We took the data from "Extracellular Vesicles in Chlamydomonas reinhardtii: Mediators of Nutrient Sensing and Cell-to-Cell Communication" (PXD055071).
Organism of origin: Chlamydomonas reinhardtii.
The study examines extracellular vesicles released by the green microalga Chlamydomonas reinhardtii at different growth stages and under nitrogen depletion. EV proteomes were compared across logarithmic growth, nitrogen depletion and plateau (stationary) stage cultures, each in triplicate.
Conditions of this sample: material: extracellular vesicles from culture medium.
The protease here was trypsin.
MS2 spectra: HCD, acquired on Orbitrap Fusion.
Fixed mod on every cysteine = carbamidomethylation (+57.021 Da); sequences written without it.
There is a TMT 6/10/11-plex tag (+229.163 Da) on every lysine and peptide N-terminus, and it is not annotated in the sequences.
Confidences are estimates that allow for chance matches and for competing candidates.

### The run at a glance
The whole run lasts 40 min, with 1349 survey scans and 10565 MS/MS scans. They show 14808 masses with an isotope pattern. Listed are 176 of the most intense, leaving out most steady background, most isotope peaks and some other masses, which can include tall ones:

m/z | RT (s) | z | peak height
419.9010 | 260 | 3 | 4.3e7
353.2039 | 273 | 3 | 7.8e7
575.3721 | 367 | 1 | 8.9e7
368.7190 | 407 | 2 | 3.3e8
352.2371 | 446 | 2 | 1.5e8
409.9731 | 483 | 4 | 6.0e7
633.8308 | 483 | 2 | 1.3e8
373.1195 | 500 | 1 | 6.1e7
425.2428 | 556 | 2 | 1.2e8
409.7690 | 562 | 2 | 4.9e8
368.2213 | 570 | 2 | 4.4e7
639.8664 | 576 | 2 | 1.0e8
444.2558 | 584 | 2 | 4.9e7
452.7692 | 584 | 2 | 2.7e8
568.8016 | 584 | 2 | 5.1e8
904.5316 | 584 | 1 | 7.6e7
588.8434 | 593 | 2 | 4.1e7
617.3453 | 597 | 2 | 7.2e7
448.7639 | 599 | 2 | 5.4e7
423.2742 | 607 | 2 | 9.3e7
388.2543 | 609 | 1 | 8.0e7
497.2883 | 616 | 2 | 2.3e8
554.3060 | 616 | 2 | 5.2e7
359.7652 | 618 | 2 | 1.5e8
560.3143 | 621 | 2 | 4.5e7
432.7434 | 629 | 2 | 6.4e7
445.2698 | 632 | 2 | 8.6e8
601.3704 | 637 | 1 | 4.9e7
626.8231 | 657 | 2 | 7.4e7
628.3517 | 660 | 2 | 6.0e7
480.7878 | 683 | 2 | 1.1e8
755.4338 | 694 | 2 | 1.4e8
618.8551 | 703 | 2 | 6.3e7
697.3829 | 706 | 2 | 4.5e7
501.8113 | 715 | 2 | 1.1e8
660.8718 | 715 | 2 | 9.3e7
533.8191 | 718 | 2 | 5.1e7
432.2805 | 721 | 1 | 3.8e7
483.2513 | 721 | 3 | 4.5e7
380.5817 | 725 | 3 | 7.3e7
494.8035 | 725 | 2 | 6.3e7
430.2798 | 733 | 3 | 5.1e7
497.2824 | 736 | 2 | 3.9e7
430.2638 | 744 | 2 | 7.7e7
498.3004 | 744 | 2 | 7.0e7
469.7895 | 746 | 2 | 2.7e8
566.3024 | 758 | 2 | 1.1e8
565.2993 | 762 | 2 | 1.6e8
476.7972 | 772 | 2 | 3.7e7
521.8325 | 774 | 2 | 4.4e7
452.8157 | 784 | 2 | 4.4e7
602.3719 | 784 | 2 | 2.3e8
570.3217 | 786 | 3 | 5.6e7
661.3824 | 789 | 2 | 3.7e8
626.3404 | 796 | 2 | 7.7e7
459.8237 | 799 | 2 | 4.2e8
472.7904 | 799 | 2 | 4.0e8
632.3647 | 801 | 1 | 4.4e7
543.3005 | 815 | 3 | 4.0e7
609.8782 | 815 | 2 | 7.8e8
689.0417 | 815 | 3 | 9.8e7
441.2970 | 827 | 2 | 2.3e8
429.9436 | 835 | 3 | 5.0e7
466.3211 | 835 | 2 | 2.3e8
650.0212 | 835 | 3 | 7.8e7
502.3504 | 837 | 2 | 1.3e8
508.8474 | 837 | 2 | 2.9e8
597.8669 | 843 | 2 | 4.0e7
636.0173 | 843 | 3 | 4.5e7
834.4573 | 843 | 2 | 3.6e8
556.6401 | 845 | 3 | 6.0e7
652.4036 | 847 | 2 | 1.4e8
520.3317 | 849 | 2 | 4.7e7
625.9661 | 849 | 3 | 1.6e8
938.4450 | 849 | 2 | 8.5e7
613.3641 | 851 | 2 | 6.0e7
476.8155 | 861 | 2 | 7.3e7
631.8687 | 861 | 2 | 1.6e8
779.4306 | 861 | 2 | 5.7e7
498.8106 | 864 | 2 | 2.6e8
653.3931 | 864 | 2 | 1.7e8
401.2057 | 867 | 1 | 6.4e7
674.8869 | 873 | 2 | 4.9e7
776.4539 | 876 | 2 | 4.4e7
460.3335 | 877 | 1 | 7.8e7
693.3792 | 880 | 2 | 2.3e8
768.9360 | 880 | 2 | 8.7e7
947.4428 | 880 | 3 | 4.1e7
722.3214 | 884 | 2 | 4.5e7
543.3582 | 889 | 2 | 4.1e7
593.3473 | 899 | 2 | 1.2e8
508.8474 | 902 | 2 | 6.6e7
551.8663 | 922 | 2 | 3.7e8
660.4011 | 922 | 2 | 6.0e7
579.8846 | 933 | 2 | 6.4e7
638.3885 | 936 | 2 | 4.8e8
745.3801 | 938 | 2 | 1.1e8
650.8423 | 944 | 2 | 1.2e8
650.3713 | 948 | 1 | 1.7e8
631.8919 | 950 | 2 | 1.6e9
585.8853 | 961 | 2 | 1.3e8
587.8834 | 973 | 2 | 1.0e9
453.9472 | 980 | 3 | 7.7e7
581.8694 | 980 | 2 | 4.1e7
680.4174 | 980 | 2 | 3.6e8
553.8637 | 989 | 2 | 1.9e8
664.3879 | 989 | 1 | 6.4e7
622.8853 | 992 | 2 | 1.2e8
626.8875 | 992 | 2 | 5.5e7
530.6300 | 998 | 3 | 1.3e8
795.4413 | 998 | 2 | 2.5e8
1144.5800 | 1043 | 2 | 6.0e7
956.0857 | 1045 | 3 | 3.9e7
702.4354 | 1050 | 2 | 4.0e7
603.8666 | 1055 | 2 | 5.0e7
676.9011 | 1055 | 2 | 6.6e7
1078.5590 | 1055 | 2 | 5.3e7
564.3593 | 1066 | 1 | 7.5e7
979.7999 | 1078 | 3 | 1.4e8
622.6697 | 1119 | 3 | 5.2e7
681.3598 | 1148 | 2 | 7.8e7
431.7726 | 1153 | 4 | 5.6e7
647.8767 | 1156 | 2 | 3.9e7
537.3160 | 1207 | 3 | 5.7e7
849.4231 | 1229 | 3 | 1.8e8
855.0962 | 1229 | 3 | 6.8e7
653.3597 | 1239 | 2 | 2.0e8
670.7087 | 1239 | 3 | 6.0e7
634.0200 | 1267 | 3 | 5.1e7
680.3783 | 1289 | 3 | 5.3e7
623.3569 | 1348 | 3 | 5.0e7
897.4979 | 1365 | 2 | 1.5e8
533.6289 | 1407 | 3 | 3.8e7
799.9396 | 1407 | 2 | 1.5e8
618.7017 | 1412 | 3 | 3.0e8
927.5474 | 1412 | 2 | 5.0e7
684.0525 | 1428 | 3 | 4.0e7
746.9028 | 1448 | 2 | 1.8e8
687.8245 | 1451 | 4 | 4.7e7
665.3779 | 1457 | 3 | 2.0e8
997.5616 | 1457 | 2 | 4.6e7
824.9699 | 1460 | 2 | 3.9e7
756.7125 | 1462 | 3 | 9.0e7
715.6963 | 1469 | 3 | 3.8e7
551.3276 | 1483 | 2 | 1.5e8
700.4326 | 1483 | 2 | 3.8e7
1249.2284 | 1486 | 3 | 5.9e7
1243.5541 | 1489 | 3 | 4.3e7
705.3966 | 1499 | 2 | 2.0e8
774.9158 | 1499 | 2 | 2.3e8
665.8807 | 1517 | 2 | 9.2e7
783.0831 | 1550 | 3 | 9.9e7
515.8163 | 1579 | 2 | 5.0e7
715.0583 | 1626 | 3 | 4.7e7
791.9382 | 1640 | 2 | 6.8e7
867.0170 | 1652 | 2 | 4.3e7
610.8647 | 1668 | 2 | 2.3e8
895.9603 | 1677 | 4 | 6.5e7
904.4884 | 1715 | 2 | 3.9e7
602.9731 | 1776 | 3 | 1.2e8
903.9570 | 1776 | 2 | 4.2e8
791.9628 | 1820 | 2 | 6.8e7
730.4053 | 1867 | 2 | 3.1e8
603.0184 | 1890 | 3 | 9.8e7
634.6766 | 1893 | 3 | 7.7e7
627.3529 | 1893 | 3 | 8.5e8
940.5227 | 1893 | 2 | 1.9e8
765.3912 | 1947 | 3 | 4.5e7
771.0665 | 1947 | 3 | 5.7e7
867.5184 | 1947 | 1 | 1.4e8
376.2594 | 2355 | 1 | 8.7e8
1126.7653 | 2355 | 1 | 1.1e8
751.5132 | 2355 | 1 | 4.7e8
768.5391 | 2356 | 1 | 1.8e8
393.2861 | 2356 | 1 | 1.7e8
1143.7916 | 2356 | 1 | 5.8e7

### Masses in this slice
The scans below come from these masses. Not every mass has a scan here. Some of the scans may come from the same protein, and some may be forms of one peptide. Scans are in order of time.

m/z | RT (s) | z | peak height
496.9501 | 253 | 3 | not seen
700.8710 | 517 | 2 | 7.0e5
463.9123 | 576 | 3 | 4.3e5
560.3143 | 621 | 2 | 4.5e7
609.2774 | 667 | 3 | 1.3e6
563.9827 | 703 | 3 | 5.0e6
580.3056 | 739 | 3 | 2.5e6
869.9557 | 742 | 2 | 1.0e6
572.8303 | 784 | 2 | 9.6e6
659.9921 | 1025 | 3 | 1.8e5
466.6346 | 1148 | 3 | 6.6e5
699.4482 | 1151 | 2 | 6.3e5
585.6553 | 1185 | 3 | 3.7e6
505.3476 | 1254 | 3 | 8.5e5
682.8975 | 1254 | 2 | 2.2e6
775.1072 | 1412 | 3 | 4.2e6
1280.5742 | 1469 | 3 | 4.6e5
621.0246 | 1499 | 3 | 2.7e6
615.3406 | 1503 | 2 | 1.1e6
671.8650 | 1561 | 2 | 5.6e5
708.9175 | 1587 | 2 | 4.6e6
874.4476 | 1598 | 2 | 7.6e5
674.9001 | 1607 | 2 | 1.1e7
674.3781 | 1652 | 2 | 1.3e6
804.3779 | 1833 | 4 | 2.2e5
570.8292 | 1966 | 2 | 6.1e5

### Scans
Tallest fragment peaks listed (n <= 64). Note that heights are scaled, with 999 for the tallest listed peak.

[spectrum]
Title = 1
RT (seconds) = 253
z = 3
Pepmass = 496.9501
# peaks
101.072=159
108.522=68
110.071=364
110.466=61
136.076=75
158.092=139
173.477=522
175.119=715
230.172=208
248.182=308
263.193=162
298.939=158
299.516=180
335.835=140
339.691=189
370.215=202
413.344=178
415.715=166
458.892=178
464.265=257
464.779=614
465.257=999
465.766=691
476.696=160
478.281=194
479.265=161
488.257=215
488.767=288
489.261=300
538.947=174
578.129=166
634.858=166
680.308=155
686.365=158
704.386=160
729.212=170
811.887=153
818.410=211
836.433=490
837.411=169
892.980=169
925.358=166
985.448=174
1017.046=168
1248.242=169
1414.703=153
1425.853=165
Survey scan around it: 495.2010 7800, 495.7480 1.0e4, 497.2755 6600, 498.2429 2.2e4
Suggested sequence: unassigned

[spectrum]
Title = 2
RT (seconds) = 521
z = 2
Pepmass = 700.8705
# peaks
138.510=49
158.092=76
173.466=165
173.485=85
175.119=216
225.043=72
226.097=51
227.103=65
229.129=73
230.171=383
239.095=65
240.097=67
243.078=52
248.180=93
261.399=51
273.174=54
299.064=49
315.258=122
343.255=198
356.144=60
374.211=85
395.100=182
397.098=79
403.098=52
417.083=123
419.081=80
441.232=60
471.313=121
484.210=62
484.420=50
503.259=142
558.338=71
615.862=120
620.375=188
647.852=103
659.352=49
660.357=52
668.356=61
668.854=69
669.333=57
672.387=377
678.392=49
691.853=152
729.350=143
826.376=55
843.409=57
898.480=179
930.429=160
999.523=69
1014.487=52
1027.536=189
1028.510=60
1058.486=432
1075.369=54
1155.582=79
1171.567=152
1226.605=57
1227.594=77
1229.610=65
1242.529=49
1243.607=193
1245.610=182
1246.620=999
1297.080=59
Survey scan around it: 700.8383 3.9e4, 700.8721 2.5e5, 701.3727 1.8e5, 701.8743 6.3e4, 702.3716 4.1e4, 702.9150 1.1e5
Suggested sequence: IQSNPEEQAR
P(correct): 98%
Fragment annotation: 175.119: y1 | 374.211: y3 | 503.259: y4 | 729.350: y6 | 843.409: y7 | 930.429: y8 | 1058.486: y9 | 343.255: b1 | 471.313: b2 | 558.338: b3 | 672.387: b4 | 898.480: b6 | 1027.536: b7 | 1155.582: b8 | 1226.605: b9 | 158.092: y1-NH3 | 229.129: y2-NH3 | 826.376: y7-NH3 | 315.258: a1 | 691.853: p-H2O^2 | 356.144: int. PEE | 230.171: cleaved tag

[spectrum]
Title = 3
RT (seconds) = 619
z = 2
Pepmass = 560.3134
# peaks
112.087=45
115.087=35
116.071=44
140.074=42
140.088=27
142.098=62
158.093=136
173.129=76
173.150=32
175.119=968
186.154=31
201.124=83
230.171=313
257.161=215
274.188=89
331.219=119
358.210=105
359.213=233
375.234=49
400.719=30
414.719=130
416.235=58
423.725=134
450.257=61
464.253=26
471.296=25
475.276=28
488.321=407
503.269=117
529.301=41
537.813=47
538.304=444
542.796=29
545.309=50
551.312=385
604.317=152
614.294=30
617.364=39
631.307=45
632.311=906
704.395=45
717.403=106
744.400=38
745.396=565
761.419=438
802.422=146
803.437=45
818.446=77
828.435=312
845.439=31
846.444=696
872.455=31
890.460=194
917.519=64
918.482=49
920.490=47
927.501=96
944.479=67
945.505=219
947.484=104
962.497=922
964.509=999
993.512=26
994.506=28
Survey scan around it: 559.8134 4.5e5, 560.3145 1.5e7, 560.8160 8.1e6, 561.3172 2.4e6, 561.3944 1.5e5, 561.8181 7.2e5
Suggested sequence: EGSELTVR
P(correct): 99%
Fragment annotation: 175.119: y1 | 274.188: y2 | 375.234: y3 | 488.321: y4 | 617.364: y5 | 704.395: y6 | 761.419: y7 | 359.213: b1 | 416.235: b2 | 503.269: b3 | 632.311: b4 | 745.396: b5 | 846.444: b6 | 945.505: b7 | 158.093: y1-NH3 | 257.161: y2-NH3 | 358.210: y3-NH3 | 471.296: y4-NH3 | 614.294: b4-H2O | 828.435: b6-H2O | 927.501: b7-H2O | 331.219: a1 | 475.276: a3 | 604.317: a4 | 717.403: a5 | 818.446: a6 | 917.519: a7 | 551.312: p-H2O^2 | 173.129: int. TV-CO | 201.124: int. TV | 112.087: imm. R-NH3 | 230.171: cleaved tag

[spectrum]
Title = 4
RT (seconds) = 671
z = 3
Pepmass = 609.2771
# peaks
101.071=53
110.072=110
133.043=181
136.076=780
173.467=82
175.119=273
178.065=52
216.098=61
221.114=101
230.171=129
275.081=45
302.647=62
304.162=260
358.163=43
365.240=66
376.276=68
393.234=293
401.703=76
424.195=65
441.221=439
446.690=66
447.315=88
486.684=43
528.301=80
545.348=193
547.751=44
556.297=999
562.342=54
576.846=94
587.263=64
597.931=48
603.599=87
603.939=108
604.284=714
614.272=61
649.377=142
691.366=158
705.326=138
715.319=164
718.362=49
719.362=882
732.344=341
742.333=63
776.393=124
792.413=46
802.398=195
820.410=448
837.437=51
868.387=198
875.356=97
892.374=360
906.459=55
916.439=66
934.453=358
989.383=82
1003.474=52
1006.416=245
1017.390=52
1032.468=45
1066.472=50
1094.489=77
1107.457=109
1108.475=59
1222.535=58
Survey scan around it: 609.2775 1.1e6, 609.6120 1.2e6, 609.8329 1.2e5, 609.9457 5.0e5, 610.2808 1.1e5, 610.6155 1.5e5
Suggested sequence: YYYTNCQYHER
P(correct): 99%
Fragment annotation: 175.119: y1 | 304.162: y2 | 441.221: y3 | 221.114: y3^2 | 604.284: y4 | 302.647: y4^2 | 732.344: y5 | 892.374: y6 | 446.690: y6^2 | 1006.416: y7 | 1107.457: y8 | 393.234: b1 | 556.297: b2 | 719.362: b3 | 820.410: b4 | 934.453: b5 | 1094.489: b6 | 1222.535: b7 | 424.195: y3-NH3 | 587.263: y4-NH3 | 715.319: y5-NH3 | 358.163: y5-NH3^2 | 989.383: y7-NH3 | 802.398: b4-H2O | 916.439: b5-H2O | 365.240: a1 | 528.301: a2 | 691.366: a3 | 792.413: a4 | 906.459: a5 | 603.599: p-NH3^3 | 216.098: int. TN | 275.081: int. NC | 101.071: imm. Q | 110.072: imm. H | 133.043: imm. C(cam) | 136.076: imm. Y | 230.171: cleaved tag | 603.939: p-NH3^3 isotope

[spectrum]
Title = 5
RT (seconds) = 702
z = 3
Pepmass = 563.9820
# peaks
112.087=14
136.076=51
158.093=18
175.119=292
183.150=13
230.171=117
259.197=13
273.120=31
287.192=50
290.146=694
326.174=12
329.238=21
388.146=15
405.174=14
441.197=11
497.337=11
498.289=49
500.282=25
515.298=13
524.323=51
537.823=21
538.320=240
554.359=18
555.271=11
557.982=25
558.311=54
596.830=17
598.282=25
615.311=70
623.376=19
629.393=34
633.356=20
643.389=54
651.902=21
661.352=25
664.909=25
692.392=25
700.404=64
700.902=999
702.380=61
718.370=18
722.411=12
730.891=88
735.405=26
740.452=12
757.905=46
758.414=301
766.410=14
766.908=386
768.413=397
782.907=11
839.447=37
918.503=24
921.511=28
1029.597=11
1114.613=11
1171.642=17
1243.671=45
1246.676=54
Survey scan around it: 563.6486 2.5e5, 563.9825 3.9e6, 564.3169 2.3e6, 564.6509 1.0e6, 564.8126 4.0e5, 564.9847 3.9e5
Suggested sequence: GPNYGKPIDDR
P(correct): 99%
Fragment annotation: 175.119: y1 | 290.146: y2 | 405.174: y3 | 615.311: y5 | 1029.597: y7 | 515.298: y7^2 | 596.830: y8^2 | 702.380: y10^2 | 287.192: b1 | 498.289: b3 | 661.352: b4 | 718.370: b5 | 538.320: b6^2 | 643.389: b8^2 | 700.902: b9^2 | 758.414: b10^2 | 158.093: y1-NH3 | 273.120: y2-NH3 | 388.146: y3-NH3 | 598.282: y5-NH3 | 692.392: b9-NH3^2 | 259.197: a1 | 633.356: a4 | 557.982: p-H2O^3 | 558.311: p-NH3^3 | 326.174: int. PID | 441.197: int. PIDD | 112.087: imm. R-NH3 | 136.076: imm. Y | 230.171: cleaved tag

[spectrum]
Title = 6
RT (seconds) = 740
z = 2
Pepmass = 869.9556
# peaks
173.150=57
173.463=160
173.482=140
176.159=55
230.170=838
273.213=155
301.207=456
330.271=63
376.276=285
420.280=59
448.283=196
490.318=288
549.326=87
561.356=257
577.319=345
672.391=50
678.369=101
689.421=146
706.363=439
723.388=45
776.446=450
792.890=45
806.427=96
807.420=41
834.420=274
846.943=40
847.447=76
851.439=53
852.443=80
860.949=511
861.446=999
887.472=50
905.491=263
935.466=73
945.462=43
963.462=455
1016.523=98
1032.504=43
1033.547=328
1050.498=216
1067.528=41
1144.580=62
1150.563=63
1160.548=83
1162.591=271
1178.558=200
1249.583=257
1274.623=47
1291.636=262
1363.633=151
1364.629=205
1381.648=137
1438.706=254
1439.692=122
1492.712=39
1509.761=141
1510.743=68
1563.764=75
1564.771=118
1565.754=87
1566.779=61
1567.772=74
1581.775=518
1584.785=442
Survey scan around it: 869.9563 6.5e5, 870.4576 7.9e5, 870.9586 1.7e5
Suggested sequence: AFEEQESQANK
P(correct): 99%
Fragment annotation: 376.276: y1 | 490.318: y2 | 561.356: y3 | 689.421: y4 | 776.446: y5 | 905.491: y6 | 1033.547: y7 | 1162.591: y8 | 1291.636: y9 | 1438.706: y10 | 301.207: b1 | 577.319: b3 | 706.363: b4 | 834.420: b5 | 963.462: b6 | 1050.498: b7 | 1178.558: b8 | 1249.583: b9 | 1363.633: b10 | 672.391: y4-NH3 | 887.472: y6-H2O | 1016.523: y7-NH3 | 1144.580: y8-H2O | 1160.548: b8-H2O | 273.213: a1 | 420.280: a2 | 549.326: a3 | 678.369: a4 | 806.427: a5 | 935.466: a6 | 1150.563: a8 | 860.949: p-H2O^2 | 861.446: p-NH3^2 | 230.170: cleaved tag | 1364.629: b10 isotope

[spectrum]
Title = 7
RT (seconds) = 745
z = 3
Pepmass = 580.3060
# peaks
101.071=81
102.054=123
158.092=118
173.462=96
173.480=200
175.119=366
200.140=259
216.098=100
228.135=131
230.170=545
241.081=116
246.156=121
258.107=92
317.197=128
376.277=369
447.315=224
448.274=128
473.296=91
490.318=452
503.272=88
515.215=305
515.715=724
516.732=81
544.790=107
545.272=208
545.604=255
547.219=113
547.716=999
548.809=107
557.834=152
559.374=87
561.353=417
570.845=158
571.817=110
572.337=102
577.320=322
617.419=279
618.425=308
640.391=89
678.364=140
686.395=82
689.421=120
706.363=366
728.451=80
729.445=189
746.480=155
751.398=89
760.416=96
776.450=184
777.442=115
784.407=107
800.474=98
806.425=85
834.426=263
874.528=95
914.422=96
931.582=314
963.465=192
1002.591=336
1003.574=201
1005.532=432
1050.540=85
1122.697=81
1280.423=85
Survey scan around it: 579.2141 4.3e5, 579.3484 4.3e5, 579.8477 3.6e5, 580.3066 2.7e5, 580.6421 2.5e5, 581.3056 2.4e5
Same neutral mass as scan 6, in a different charge state and at about the same time. Recurring here: scan 6's b4, b5, b6, y1, y2, y3, y4 and y5.
Suggested sequence: AFEEQESQANK
P(correct): 99%
Fragment annotation: 376.277: y1 | 490.318: y2 | 561.353: y3 | 689.421: y4 | 776.450: y5 | 448.274: b2 | 577.320: b3 | 706.363: b4 | 834.426: b5 | 963.465: b6 | 473.296: y2-NH3 | 678.364: a4 | 806.425: a5 | 101.071: imm. Q | 102.054: imm. E | 230.170: cleaved tag

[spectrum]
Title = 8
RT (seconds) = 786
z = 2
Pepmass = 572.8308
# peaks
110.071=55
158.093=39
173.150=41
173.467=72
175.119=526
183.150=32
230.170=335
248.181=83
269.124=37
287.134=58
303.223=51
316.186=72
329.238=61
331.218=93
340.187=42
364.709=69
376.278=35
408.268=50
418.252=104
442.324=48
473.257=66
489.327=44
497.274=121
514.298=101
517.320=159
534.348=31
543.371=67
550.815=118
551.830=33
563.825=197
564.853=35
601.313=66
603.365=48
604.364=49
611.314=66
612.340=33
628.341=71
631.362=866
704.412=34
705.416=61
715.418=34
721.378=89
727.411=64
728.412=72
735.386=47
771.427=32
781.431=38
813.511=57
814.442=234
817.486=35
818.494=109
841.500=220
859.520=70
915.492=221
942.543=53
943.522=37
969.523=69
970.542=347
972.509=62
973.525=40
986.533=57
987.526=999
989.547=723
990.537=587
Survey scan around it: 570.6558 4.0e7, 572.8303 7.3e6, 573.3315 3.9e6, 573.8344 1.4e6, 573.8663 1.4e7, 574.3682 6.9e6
Suggested sequence: TSVNPLER
P(correct): 99%
Fragment annotation: 175.119: y1 | 514.298: y4 | 628.341: y5 | 727.411: y6 | 814.442: y7 | 331.218: b1 | 418.252: b2 | 517.320: b3 | 631.362: b4 | 728.412: b5 | 841.500: b6 | 970.542: b7 | 158.093: y1-NH3 | 287.134: y2-NH3 | 497.274: y4-NH3 | 611.314: y5-NH3 | 303.223: a1 | 489.327: a3 | 603.365: a4 | 942.543: a7 | 563.825: p-H2O^2 | 340.187: int. PLE | 230.170: cleaved tag

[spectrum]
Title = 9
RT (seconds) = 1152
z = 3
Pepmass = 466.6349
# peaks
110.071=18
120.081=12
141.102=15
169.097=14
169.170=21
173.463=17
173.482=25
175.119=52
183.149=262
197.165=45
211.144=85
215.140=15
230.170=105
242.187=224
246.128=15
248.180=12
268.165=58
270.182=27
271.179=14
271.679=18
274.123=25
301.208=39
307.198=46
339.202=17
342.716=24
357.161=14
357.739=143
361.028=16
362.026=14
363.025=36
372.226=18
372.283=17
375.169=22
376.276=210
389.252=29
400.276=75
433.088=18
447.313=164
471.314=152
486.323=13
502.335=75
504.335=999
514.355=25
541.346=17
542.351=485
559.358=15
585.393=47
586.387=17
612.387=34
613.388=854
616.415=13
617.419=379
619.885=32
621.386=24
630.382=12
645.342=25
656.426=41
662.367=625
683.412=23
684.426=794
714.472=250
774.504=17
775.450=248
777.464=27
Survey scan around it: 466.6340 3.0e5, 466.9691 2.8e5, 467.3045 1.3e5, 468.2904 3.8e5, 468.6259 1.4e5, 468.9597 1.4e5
Suggested sequence: AVAAAAPLGAK
P(correct): 99%
Fragment annotation: 376.276: y1 | 447.313: y2 | 504.335: y3 | 617.419: y4 | 714.472: y5 | 357.739: y5^2 | 301.208: b1 | 400.276: b2 | 471.314: b3 | 542.351: b4 | 613.388: b5 | 684.426: b6 | 486.323: y3-H2O | 372.283: a2 | 514.355: a4 | 585.393: a5 | 656.426: a6 | 141.102: int. AP-CO | 169.097: int. AP | 183.149: int. PL-CO | 211.144: int. PL | 268.165: int. PLG | 339.202: int. APLG | 230.170: cleaved tag

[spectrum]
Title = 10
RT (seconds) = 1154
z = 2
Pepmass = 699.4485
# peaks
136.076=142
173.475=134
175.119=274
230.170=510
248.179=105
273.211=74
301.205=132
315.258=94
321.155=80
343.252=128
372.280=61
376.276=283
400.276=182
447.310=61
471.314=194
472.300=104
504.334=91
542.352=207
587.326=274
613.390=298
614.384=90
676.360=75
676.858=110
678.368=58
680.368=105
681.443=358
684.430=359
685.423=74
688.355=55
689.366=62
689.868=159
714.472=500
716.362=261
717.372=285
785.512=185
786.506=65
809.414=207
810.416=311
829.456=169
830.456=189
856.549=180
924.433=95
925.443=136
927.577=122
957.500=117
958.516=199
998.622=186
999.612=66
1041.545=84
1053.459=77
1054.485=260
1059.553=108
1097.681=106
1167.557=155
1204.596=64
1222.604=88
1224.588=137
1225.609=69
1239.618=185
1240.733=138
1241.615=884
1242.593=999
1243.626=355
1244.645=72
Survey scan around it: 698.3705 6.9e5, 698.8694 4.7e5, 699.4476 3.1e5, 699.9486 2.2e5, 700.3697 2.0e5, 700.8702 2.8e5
The same neutral mass as scan 9, at another charge and at about the same time. Recurring here: that scan's b3, b4, b5, b6, y1, y2, y3 and y5.
Suggested sequence: AVAAAAPLGAK
P(correct): 99%
Fragment annotation: 376.276: y1 | 447.310: y2 | 504.334: y3 | 714.472: y5 | 785.512: y6 | 856.549: y7 | 927.577: y8 | 998.622: y9 | 1097.681: y10 | 301.205: b1 | 400.276: b2 | 471.314: b3 | 542.352: b4 | 613.390: b5 | 684.430: b6 | 273.211: a1 | 372.280: a2 | 230.170: cleaved tag

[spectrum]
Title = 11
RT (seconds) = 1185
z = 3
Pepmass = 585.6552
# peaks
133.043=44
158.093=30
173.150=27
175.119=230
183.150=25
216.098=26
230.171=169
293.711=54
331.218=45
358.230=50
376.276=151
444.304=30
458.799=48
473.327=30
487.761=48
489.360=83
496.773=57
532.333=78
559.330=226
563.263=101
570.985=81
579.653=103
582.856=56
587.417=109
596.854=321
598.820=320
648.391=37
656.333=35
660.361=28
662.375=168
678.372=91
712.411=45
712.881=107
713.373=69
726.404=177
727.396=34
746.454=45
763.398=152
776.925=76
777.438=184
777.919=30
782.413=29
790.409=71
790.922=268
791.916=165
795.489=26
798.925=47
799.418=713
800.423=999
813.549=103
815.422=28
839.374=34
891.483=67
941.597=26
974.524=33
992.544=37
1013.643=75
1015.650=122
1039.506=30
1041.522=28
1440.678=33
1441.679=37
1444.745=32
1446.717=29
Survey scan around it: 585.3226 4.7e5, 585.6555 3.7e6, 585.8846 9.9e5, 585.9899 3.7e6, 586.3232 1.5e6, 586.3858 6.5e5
Suggested sequence: TLDKFEMQER
P(correct): 99%
Fragment annotation: 175.119: y1 | 563.263: y4 | 839.374: y6 | 598.820: y7^2 | 656.333: y8^2 | 712.881: y9^2 | 331.218: b1 | 444.304: b2 | 559.330: b3 | 458.799: b4^2 | 532.333: b5^2 | 596.854: b6^2 | 662.375: b7^2 | 726.404: b8^2 | 790.922: b9^2 | 158.093: y1-NH3 | 782.413: b9-NH3^2 | 579.653: p-H2O^3 | 230.171: cleaved tag

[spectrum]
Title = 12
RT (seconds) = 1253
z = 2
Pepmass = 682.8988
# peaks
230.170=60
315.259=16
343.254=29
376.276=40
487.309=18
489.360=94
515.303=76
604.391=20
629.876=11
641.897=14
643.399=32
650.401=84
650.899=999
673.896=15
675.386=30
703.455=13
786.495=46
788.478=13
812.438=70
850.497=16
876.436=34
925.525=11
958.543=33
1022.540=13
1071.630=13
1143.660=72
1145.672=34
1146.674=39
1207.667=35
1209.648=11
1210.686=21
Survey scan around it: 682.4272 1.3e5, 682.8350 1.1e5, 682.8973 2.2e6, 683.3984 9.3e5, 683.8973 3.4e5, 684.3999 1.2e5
Suggested sequence: LGDM[+15.9949]VDIK
P(correct): 99%
Fragment annotation: 376.276: y1 | 489.360: y2 | 604.391: y3 | 703.455: y4 | 850.497: y5 | 1022.540: y7 | 343.254: b1 | 515.303: b3 | 876.436: b6 | 786.495: y5-CH4SO | 958.543: y7-CH4SO | 812.438: b6-CH4SO | 925.525: b7-CH4SO | 315.259: a1 | 487.309: a3 | 650.899: p-CH4SO^2 | 673.896: p-H2O^2 | 230.170: cleaved tag

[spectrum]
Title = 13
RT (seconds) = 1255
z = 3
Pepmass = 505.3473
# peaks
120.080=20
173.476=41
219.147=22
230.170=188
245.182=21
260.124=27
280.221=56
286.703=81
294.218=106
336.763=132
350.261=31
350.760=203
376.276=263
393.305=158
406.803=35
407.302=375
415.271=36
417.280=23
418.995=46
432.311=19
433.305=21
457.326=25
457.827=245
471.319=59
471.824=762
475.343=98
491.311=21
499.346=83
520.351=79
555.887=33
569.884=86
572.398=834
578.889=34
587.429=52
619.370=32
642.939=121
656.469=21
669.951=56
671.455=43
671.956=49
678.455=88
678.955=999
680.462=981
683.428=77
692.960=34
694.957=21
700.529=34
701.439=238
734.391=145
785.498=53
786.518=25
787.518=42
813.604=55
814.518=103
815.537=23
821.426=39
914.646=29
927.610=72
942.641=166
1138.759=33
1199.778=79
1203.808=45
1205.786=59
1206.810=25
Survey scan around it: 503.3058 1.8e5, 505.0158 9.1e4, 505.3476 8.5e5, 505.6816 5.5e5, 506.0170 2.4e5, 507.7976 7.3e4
Suggested sequence: KLLEPVK
P(correct): 99%
Fragment annotation: 376.276: y1 | 475.343: y2 | 572.398: y3 | 286.703: y3^2 | 701.439: y4 | 814.518: y5 | 927.610: y6 | 587.429: b1 | 294.218: b1^2 | 350.760: b2^2 | 813.604: b3 | 407.302: b3^2 | 942.641: b4 | 471.824: b4^2 | 520.351: b5^2 | 1138.759: b6 | 569.884: b6^2 | 683.428: y4-H2O | 914.646: a4 | 499.346: p-H2O^3 | 230.170: cleaved tag

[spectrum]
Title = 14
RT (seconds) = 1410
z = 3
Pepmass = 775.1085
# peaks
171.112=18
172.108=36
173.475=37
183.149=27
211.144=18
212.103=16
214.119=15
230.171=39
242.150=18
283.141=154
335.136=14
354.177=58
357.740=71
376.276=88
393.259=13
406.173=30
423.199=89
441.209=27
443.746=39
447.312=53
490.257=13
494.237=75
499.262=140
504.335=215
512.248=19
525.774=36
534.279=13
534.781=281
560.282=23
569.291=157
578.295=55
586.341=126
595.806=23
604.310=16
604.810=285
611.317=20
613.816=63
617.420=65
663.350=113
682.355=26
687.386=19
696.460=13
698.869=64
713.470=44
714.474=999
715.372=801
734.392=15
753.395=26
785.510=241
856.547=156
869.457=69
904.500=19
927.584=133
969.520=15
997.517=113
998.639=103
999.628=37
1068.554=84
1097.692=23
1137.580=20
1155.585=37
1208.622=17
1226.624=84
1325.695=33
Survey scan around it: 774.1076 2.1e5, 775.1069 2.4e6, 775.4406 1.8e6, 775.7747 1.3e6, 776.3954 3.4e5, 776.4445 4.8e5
Against scan 9, the neutral mass is about 925.42 Da heavier. Recurring here: that scan's y1, y2, y3, y4, y5 and y5^2. Shifted by that mass: scan 9's b1 to 1226.624 (b11 here), b2 to 1325.695 (b12 here).
Suggested sequence: AEGVEPGQASAVAAAAPLGAK
P(correct): 99%
Fragment annotation: 376.276: y1 | 447.312: y2 | 504.335: y3 | 617.420: y4 | 714.474: y5 | 357.740: y5^2 | 785.510: y6 | 393.259: y6^2 | 856.547: y7 | 927.584: y8 | 1097.692: y10 | 586.341: b4 | 869.457: b7 | 997.517: b8 | 1068.554: b9 | 1155.585: b10 | 1226.624: b11 | 1325.695: b12 | 1137.580: b10-H2O | 1208.622: b11-H2O | 969.520: a8 | 171.112: int. AV | 183.149: int. PL-CO | 211.144: int. PL | 214.119: int. AAA | 242.150: int. AVA | 283.141: int. PGQ | 354.177: int. PGQA | 441.209: int. PGQAS | 512.248: int. PGQASA | 230.171: cleaved tag

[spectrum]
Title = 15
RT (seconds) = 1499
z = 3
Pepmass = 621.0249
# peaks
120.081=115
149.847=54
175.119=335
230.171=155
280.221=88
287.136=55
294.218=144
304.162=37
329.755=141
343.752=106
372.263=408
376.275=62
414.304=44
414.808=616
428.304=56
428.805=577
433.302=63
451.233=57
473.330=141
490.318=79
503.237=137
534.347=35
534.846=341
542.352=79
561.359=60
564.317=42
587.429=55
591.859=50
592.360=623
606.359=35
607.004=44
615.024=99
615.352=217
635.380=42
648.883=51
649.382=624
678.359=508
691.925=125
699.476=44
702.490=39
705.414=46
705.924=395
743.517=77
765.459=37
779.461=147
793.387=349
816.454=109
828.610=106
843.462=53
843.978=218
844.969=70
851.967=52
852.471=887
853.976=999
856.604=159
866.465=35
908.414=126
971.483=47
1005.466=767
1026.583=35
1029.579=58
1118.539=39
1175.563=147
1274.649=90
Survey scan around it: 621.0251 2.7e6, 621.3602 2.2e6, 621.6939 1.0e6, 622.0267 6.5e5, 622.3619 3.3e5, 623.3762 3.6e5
Suggested sequence: KVGLPDDNLFER
P(correct): 99%
Fragment annotation: 175.119: y1 | 304.162: y2 | 451.233: y3 | 564.317: y4 | 678.359: y5 | 793.387: y6 | 908.414: y7 | 1005.466: y8 | 503.237: y8^2 | 1175.563: y10 | 1274.649: y11 | 587.429: b1 | 294.218: b1^2 | 343.752: b2^2 | 743.517: b3 | 372.263: b3^2 | 856.604: b4 | 428.805: b4^2 | 534.846: b6^2 | 592.360: b7^2 | 649.382: b8^2 | 705.924: b9^2 | 779.461: b10^2 | 843.978: b11^2 | 287.136: y2-NH3 | 828.610: a4 | 615.024: p-H2O^3 | 615.352: p-NH3^3 | 120.081: imm. F | 230.171: cleaved tag

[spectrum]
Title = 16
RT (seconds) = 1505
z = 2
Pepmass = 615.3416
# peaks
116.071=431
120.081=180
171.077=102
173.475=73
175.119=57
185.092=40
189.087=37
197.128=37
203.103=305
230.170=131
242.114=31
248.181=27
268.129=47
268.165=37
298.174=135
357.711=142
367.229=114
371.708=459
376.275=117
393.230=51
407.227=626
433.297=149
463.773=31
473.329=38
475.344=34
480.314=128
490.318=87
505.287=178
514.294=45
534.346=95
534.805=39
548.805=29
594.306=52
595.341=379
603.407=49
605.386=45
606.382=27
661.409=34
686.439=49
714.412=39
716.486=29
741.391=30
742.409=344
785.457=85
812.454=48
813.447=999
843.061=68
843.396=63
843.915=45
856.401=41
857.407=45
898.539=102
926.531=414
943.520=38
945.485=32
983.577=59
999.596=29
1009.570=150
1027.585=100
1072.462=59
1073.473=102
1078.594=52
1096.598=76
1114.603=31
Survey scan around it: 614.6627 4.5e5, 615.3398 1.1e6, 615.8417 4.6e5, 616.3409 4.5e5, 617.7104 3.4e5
Suggested sequence: HIDFALTSP
P(correct): 99%
Fragment annotation: 116.071: y1 | 203.103: y2 | 367.229: b1 | 480.314: b2 | 595.341: b3 | 742.409: b4 | 371.708: b4^2 | 813.447: b5 | 407.227: b5^2 | 926.531: b6 | 463.773: b6^2 | 1027.585: b7 | 514.294: b7^2 | 1114.603: b8 | 185.092: y2-H2O | 1009.570: b7-H2O | 505.287: b7-H2O^2 | 1096.598: b8-H2O | 548.805: b8-H2O^2 | 714.412: a4 | 785.457: a5 | 898.539: a6 | 171.077: int. TS-H2O | 189.087: int. TS | 120.081: imm. F | 230.170: cleaved tag

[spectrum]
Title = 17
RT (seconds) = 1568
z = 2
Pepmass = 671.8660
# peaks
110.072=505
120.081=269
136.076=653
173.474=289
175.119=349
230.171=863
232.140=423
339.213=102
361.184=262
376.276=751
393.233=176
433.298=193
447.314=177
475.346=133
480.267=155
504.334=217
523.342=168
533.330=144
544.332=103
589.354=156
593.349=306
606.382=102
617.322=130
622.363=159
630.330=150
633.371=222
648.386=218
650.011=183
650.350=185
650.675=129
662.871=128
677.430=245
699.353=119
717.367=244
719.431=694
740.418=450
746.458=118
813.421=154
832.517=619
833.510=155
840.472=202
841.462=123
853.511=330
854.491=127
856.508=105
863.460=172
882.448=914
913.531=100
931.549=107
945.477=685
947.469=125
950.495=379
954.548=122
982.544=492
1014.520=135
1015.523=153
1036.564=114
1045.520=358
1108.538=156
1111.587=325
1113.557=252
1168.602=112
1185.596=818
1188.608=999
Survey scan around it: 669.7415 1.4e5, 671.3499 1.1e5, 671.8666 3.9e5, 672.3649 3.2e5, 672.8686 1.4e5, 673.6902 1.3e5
Suggested sequence: YSLFLEEGR
P(correct): 98%
Fragment annotation: 175.119: y1 | 232.140: y2 | 361.184: y3 | 863.460: y7 | 950.495: y8 | 393.233: b1 | 480.267: b2 | 593.349: b3 | 740.418: b4 | 982.544: b6 | 1111.587: b7 | 1168.602: b8 | 954.548: a6 | 120.081: imm. F | 136.076: imm. Y | 230.171: cleaved tag

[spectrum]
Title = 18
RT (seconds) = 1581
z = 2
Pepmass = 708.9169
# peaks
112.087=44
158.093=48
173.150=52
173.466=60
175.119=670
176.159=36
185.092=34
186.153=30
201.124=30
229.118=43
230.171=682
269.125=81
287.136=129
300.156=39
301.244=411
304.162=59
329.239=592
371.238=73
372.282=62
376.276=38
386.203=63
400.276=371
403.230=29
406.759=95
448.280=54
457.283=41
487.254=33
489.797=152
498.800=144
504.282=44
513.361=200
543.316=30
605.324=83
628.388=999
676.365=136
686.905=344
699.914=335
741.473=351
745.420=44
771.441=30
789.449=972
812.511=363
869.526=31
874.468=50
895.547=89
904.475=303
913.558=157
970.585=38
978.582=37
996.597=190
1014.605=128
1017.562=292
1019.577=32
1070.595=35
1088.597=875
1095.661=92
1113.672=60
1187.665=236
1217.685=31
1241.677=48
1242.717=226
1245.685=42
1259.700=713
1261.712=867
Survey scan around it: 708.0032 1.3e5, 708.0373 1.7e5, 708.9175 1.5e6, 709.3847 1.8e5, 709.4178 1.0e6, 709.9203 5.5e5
Suggested sequence: VALDLATTVER
P(correct): 99%
Fragment annotation: 175.119: y1 | 304.162: y2 | 403.230: y3 | 504.282: y4 | 605.324: y5 | 676.365: y6 | 789.449: y7 | 904.475: y8 | 1017.562: y9 | 1088.597: y10 | 329.239: b1 | 400.276: b2 | 513.361: b3 | 628.388: b4 | 741.473: b5 | 812.511: b6 | 913.558: b7 | 1014.605: b8 | 1113.672: b9 | 1242.717: b10 | 158.093: y1-NH3 | 287.136: y2-NH3 | 386.203: y3-NH3 | 487.254: y4-NH3 | 771.441: y7-H2O | 1070.595: y10-H2O | 895.547: b7-H2O | 996.597: b8-H2O | 1095.661: b9-H2O | 301.244: a1 | 372.282: a2 | 699.914: p-H2O^2 | 201.124: int. TV | 229.118: int. LD | 300.156: int. ALD | 112.087: imm. R-NH3 | 230.171: cleaved tag

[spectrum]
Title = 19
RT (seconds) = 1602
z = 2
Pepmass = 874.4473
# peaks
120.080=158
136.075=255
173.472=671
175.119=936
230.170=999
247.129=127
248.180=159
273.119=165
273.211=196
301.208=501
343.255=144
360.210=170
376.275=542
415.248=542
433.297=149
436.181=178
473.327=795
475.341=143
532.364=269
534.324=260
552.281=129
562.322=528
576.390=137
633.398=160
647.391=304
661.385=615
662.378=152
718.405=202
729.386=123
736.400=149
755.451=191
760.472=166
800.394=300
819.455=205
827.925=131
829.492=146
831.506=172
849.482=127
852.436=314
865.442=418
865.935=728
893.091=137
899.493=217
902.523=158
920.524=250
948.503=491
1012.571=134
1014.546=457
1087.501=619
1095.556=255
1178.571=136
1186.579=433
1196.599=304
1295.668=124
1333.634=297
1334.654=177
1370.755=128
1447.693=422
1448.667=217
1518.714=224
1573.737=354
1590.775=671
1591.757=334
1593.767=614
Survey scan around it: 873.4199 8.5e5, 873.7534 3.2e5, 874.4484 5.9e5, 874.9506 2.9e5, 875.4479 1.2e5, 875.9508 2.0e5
Suggested sequence: ANFVGTEFTVYDR
P(correct): 99%
Fragment annotation: 175.119: y1 | 552.281: y4 | 800.394: y6 | 1087.501: y9 | 1186.579: y10 | 1333.634: y11 | 1447.693: y12 | 301.208: b1 | 415.248: b2 | 562.322: b3 | 661.385: b4 | 718.405: b5 | 819.455: b6 | 948.503: b7 | 1095.556: b8 | 1196.599: b9 | 1295.668: b10 | 273.119: y2-NH3 | 436.181: y3-NH3 | 273.211: a1 | 534.324: a3 | 865.442: p-H2O^2 | 865.935: p-NH3^2 | 120.080: imm. F | 136.075: imm. Y | 230.170: cleaved tag

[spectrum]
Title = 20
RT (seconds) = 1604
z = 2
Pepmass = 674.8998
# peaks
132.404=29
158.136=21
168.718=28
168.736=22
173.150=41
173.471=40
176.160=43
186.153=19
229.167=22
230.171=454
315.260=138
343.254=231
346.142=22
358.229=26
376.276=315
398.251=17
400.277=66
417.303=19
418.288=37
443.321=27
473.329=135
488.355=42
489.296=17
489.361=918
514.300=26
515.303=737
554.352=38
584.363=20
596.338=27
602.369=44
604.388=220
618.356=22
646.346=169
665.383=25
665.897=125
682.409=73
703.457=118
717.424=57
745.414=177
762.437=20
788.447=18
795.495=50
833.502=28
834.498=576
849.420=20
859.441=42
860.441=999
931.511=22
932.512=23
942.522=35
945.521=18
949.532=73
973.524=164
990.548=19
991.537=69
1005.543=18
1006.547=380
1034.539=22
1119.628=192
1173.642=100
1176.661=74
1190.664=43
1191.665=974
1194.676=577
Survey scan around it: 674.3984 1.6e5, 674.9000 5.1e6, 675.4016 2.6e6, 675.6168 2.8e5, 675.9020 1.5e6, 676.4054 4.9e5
Relative to scan 12, this peptide measures about 16.00 Da lighter. Recurring here: that scan's b1, b3, y1, y2, y3 and y4. Moved by the same mass: that scan's b6 to 860.441, y5 to 834.498, y7 to 1006.547.
Suggested sequence: LGDMVDIK
P(correct): 99%
Fragment annotation: 376.276: y1 | 489.361: y2 | 604.388: y3 | 703.457: y4 | 834.498: y5 | 949.532: y6 | 1006.547: y7 | 343.254: b1 | 400.277: b2 | 515.303: b3 | 646.346: b4 | 745.414: b5 | 860.441: b6 | 973.524: b7 | 931.511: y6-H2O | 315.260: a1 | 717.424: a5 | 665.897: p-H2O^2 | 346.142: int. DMV | 230.171: cleaved tag | 932.512: y6-H2O isotope

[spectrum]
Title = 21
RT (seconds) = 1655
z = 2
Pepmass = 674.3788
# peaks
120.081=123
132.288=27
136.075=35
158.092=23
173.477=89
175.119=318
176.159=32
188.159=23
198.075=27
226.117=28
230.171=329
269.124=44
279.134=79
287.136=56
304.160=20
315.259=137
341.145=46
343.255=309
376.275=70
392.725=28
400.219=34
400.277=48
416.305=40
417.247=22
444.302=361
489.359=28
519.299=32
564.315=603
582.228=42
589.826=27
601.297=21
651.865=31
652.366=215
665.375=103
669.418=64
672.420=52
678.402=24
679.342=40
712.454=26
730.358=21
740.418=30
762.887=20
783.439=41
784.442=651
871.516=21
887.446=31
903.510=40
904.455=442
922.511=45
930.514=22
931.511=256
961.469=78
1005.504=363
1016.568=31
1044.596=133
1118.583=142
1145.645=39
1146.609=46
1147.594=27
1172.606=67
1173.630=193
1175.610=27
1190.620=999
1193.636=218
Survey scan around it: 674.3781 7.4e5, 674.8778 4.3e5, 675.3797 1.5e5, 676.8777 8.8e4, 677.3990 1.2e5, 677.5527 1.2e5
Suggested sequence: LTPQDFLER
P(correct): 99%
Fragment annotation: 175.119: y1 | 304.160: y2 | 417.247: y3 | 564.315: y4 | 679.342: y5 | 904.455: y7 | 1005.504: y8 | 343.255: b1 | 444.302: b2 | 669.418: b4 | 784.442: b5 | 931.511: b6 | 1044.596: b7 | 1173.630: b8 | 158.092: y1-NH3 | 287.136: y2-NH3 | 400.219: y3-NH3 | 315.259: a1 | 416.305: a2 | 903.510: a6 | 1145.645: a8 | 665.375: p-H2O^2 | 226.117: int. PQ | 341.145: int. PQD | 601.297: int. PQDFL | 120.081: imm. F | 230.171: cleaved tag

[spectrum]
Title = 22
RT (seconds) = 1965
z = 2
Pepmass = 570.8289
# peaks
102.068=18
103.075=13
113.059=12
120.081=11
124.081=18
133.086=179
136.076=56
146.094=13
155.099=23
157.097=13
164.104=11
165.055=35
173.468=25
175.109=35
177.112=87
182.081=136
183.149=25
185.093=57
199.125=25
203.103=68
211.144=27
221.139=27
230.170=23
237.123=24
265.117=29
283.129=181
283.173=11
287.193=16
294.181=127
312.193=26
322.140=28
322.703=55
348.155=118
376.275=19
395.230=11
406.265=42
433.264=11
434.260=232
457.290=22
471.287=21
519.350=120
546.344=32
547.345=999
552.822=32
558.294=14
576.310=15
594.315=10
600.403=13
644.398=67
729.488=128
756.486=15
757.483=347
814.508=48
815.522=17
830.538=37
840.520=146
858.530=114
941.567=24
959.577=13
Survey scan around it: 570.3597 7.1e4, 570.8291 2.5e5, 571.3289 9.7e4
Suggested sequence: GFIPLTTY
P(correct): 99%
Fragment annotation: 182.081: y1 | 283.129: y2 | 594.315: y5 | 287.193: b1 | 434.260: b2 | 547.345: b3 | 644.398: b4 | 757.483: b5 | 858.530: b6 | 959.577: b7 | 265.117: y2-H2O | 840.520: b6-H2O | 941.567: b7-H2O | 406.265: a2 | 519.350: a3 | 729.488: a5 | 830.538: a6 | 175.109: int. TT-CO | 183.149: int. IP-CO | 185.093: int. TT-H2O | 203.103: int. TT | 211.144: int. IP | 294.181: int. PLT-H2O | 312.193: int. PLT | 120.081: imm. F | 136.076: imm. Y | 230.170: cleaved tag

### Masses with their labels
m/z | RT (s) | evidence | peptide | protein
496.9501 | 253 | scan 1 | unassigned | -
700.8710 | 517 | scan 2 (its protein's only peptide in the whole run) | IQSNPEEQAR | PPM-type phosphatase domain-containing protein (A0A2K3DBF3) (rests on one peptide)
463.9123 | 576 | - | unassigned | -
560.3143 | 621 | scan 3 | EGSELTVR | PHOT
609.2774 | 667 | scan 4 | YYYTNCQYHER | Sulfatase N-terminal domain-containing protein (A0A2K3DUM3)
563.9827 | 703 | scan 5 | GPNYGKPIDDR | Sulfatase N-terminal domain-containing protein (A0A2K3DUM3)
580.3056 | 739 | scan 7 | AFEEQESQANK | Serine/threonine-protein phosphatase 2A 55 kDa regulatory subunit B (A8JCR1)
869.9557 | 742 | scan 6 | AFEEQESQANK | Serine/threonine-protein phosphatase 2A 55 kDa regulatory subunit B (A8JCR1)
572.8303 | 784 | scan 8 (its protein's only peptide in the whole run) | TSVNPLER | Ysc84 actin-binding domain-containing protein (A0A2K3D6V9) (rests on one peptide)
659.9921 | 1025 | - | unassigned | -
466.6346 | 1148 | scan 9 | AVAAAAPLGAK | PHOT
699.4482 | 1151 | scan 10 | AVAAAAPLGAK | PHOT
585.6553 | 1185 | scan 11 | TLDKFEMQER | PHOT
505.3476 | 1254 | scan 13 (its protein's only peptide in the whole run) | KLLEPVK | Cytochrome c peroxidase, mitochondrial (A0A2K3DF40) (rests on one peptide)
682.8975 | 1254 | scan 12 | LGDM[+15.9949]VDIK | Ribosomal protein L21 (A0A2K3DNY1)
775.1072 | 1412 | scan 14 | AEGVEPGQASAVAAAAPLGAK | PHOT
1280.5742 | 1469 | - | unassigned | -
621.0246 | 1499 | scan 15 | KVGLPDDNLFER | Sulfatase N-terminal domain-containing protein (A0A2K3DUM3)
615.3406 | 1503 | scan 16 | HIDFALTSP | Uncharacterized protein (A8JGF8)
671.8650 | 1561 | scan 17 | YSLFLEEGR | Tubby C-terminal domain-containing protein (A8J5Y5)
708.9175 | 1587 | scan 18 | VALDLATTVER | PHOT
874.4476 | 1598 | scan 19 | ANFVGTEFTVYDR | Tubby C-terminal domain-containing protein (A8J5Y5)
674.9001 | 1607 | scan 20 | LGDMVDIK | Ribosomal protein L21 (A0A2K3DNY1)
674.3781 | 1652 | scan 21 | LTPQDFLER | Uncharacterized protein (A8JGF8)
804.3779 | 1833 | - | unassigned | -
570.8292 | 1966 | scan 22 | GFIPLTTY | Ribosomal protein L21 (A0A2K3DNY1)

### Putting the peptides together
- Scans 3, 9, 10, 11, 14 and 18: 5 peptides of Phototropin (PHOT, Q8LPD9). These scans cover residues 167-187, 200-210, 272-279 and 434-443 of its 749 residues.
- Scans 4, 5 and 15: 3 peptides of Sulfatase N-terminal domain-containing protein (CHLRE_04g226050v5, A0A2K3DUM3). These scans cover residues 141-163 and 214-224 of its 734 residues.
- Scans 12, 20 and 22: 2 peptides of Ribosomal protein L21 (CHLRE_06g278135v5, A0A2K3DNY1). These scans cover residues 23-30 and 36-43 of its 229 residues.
- Scans 16 and 21: 2 peptides of Uncharacterized protein (CHLRE_08g359750v5, A8JGF8). These scans cover residues 101-109 and 157-165 of its 190 residues.
- Scans 17 and 19: 2 peptides of Tubby C-terminal domain-containing protein (CHLRE_12g520650v5, A8J5Y5). These scans cover residues 235-243 and 282-294 of its 451 residues.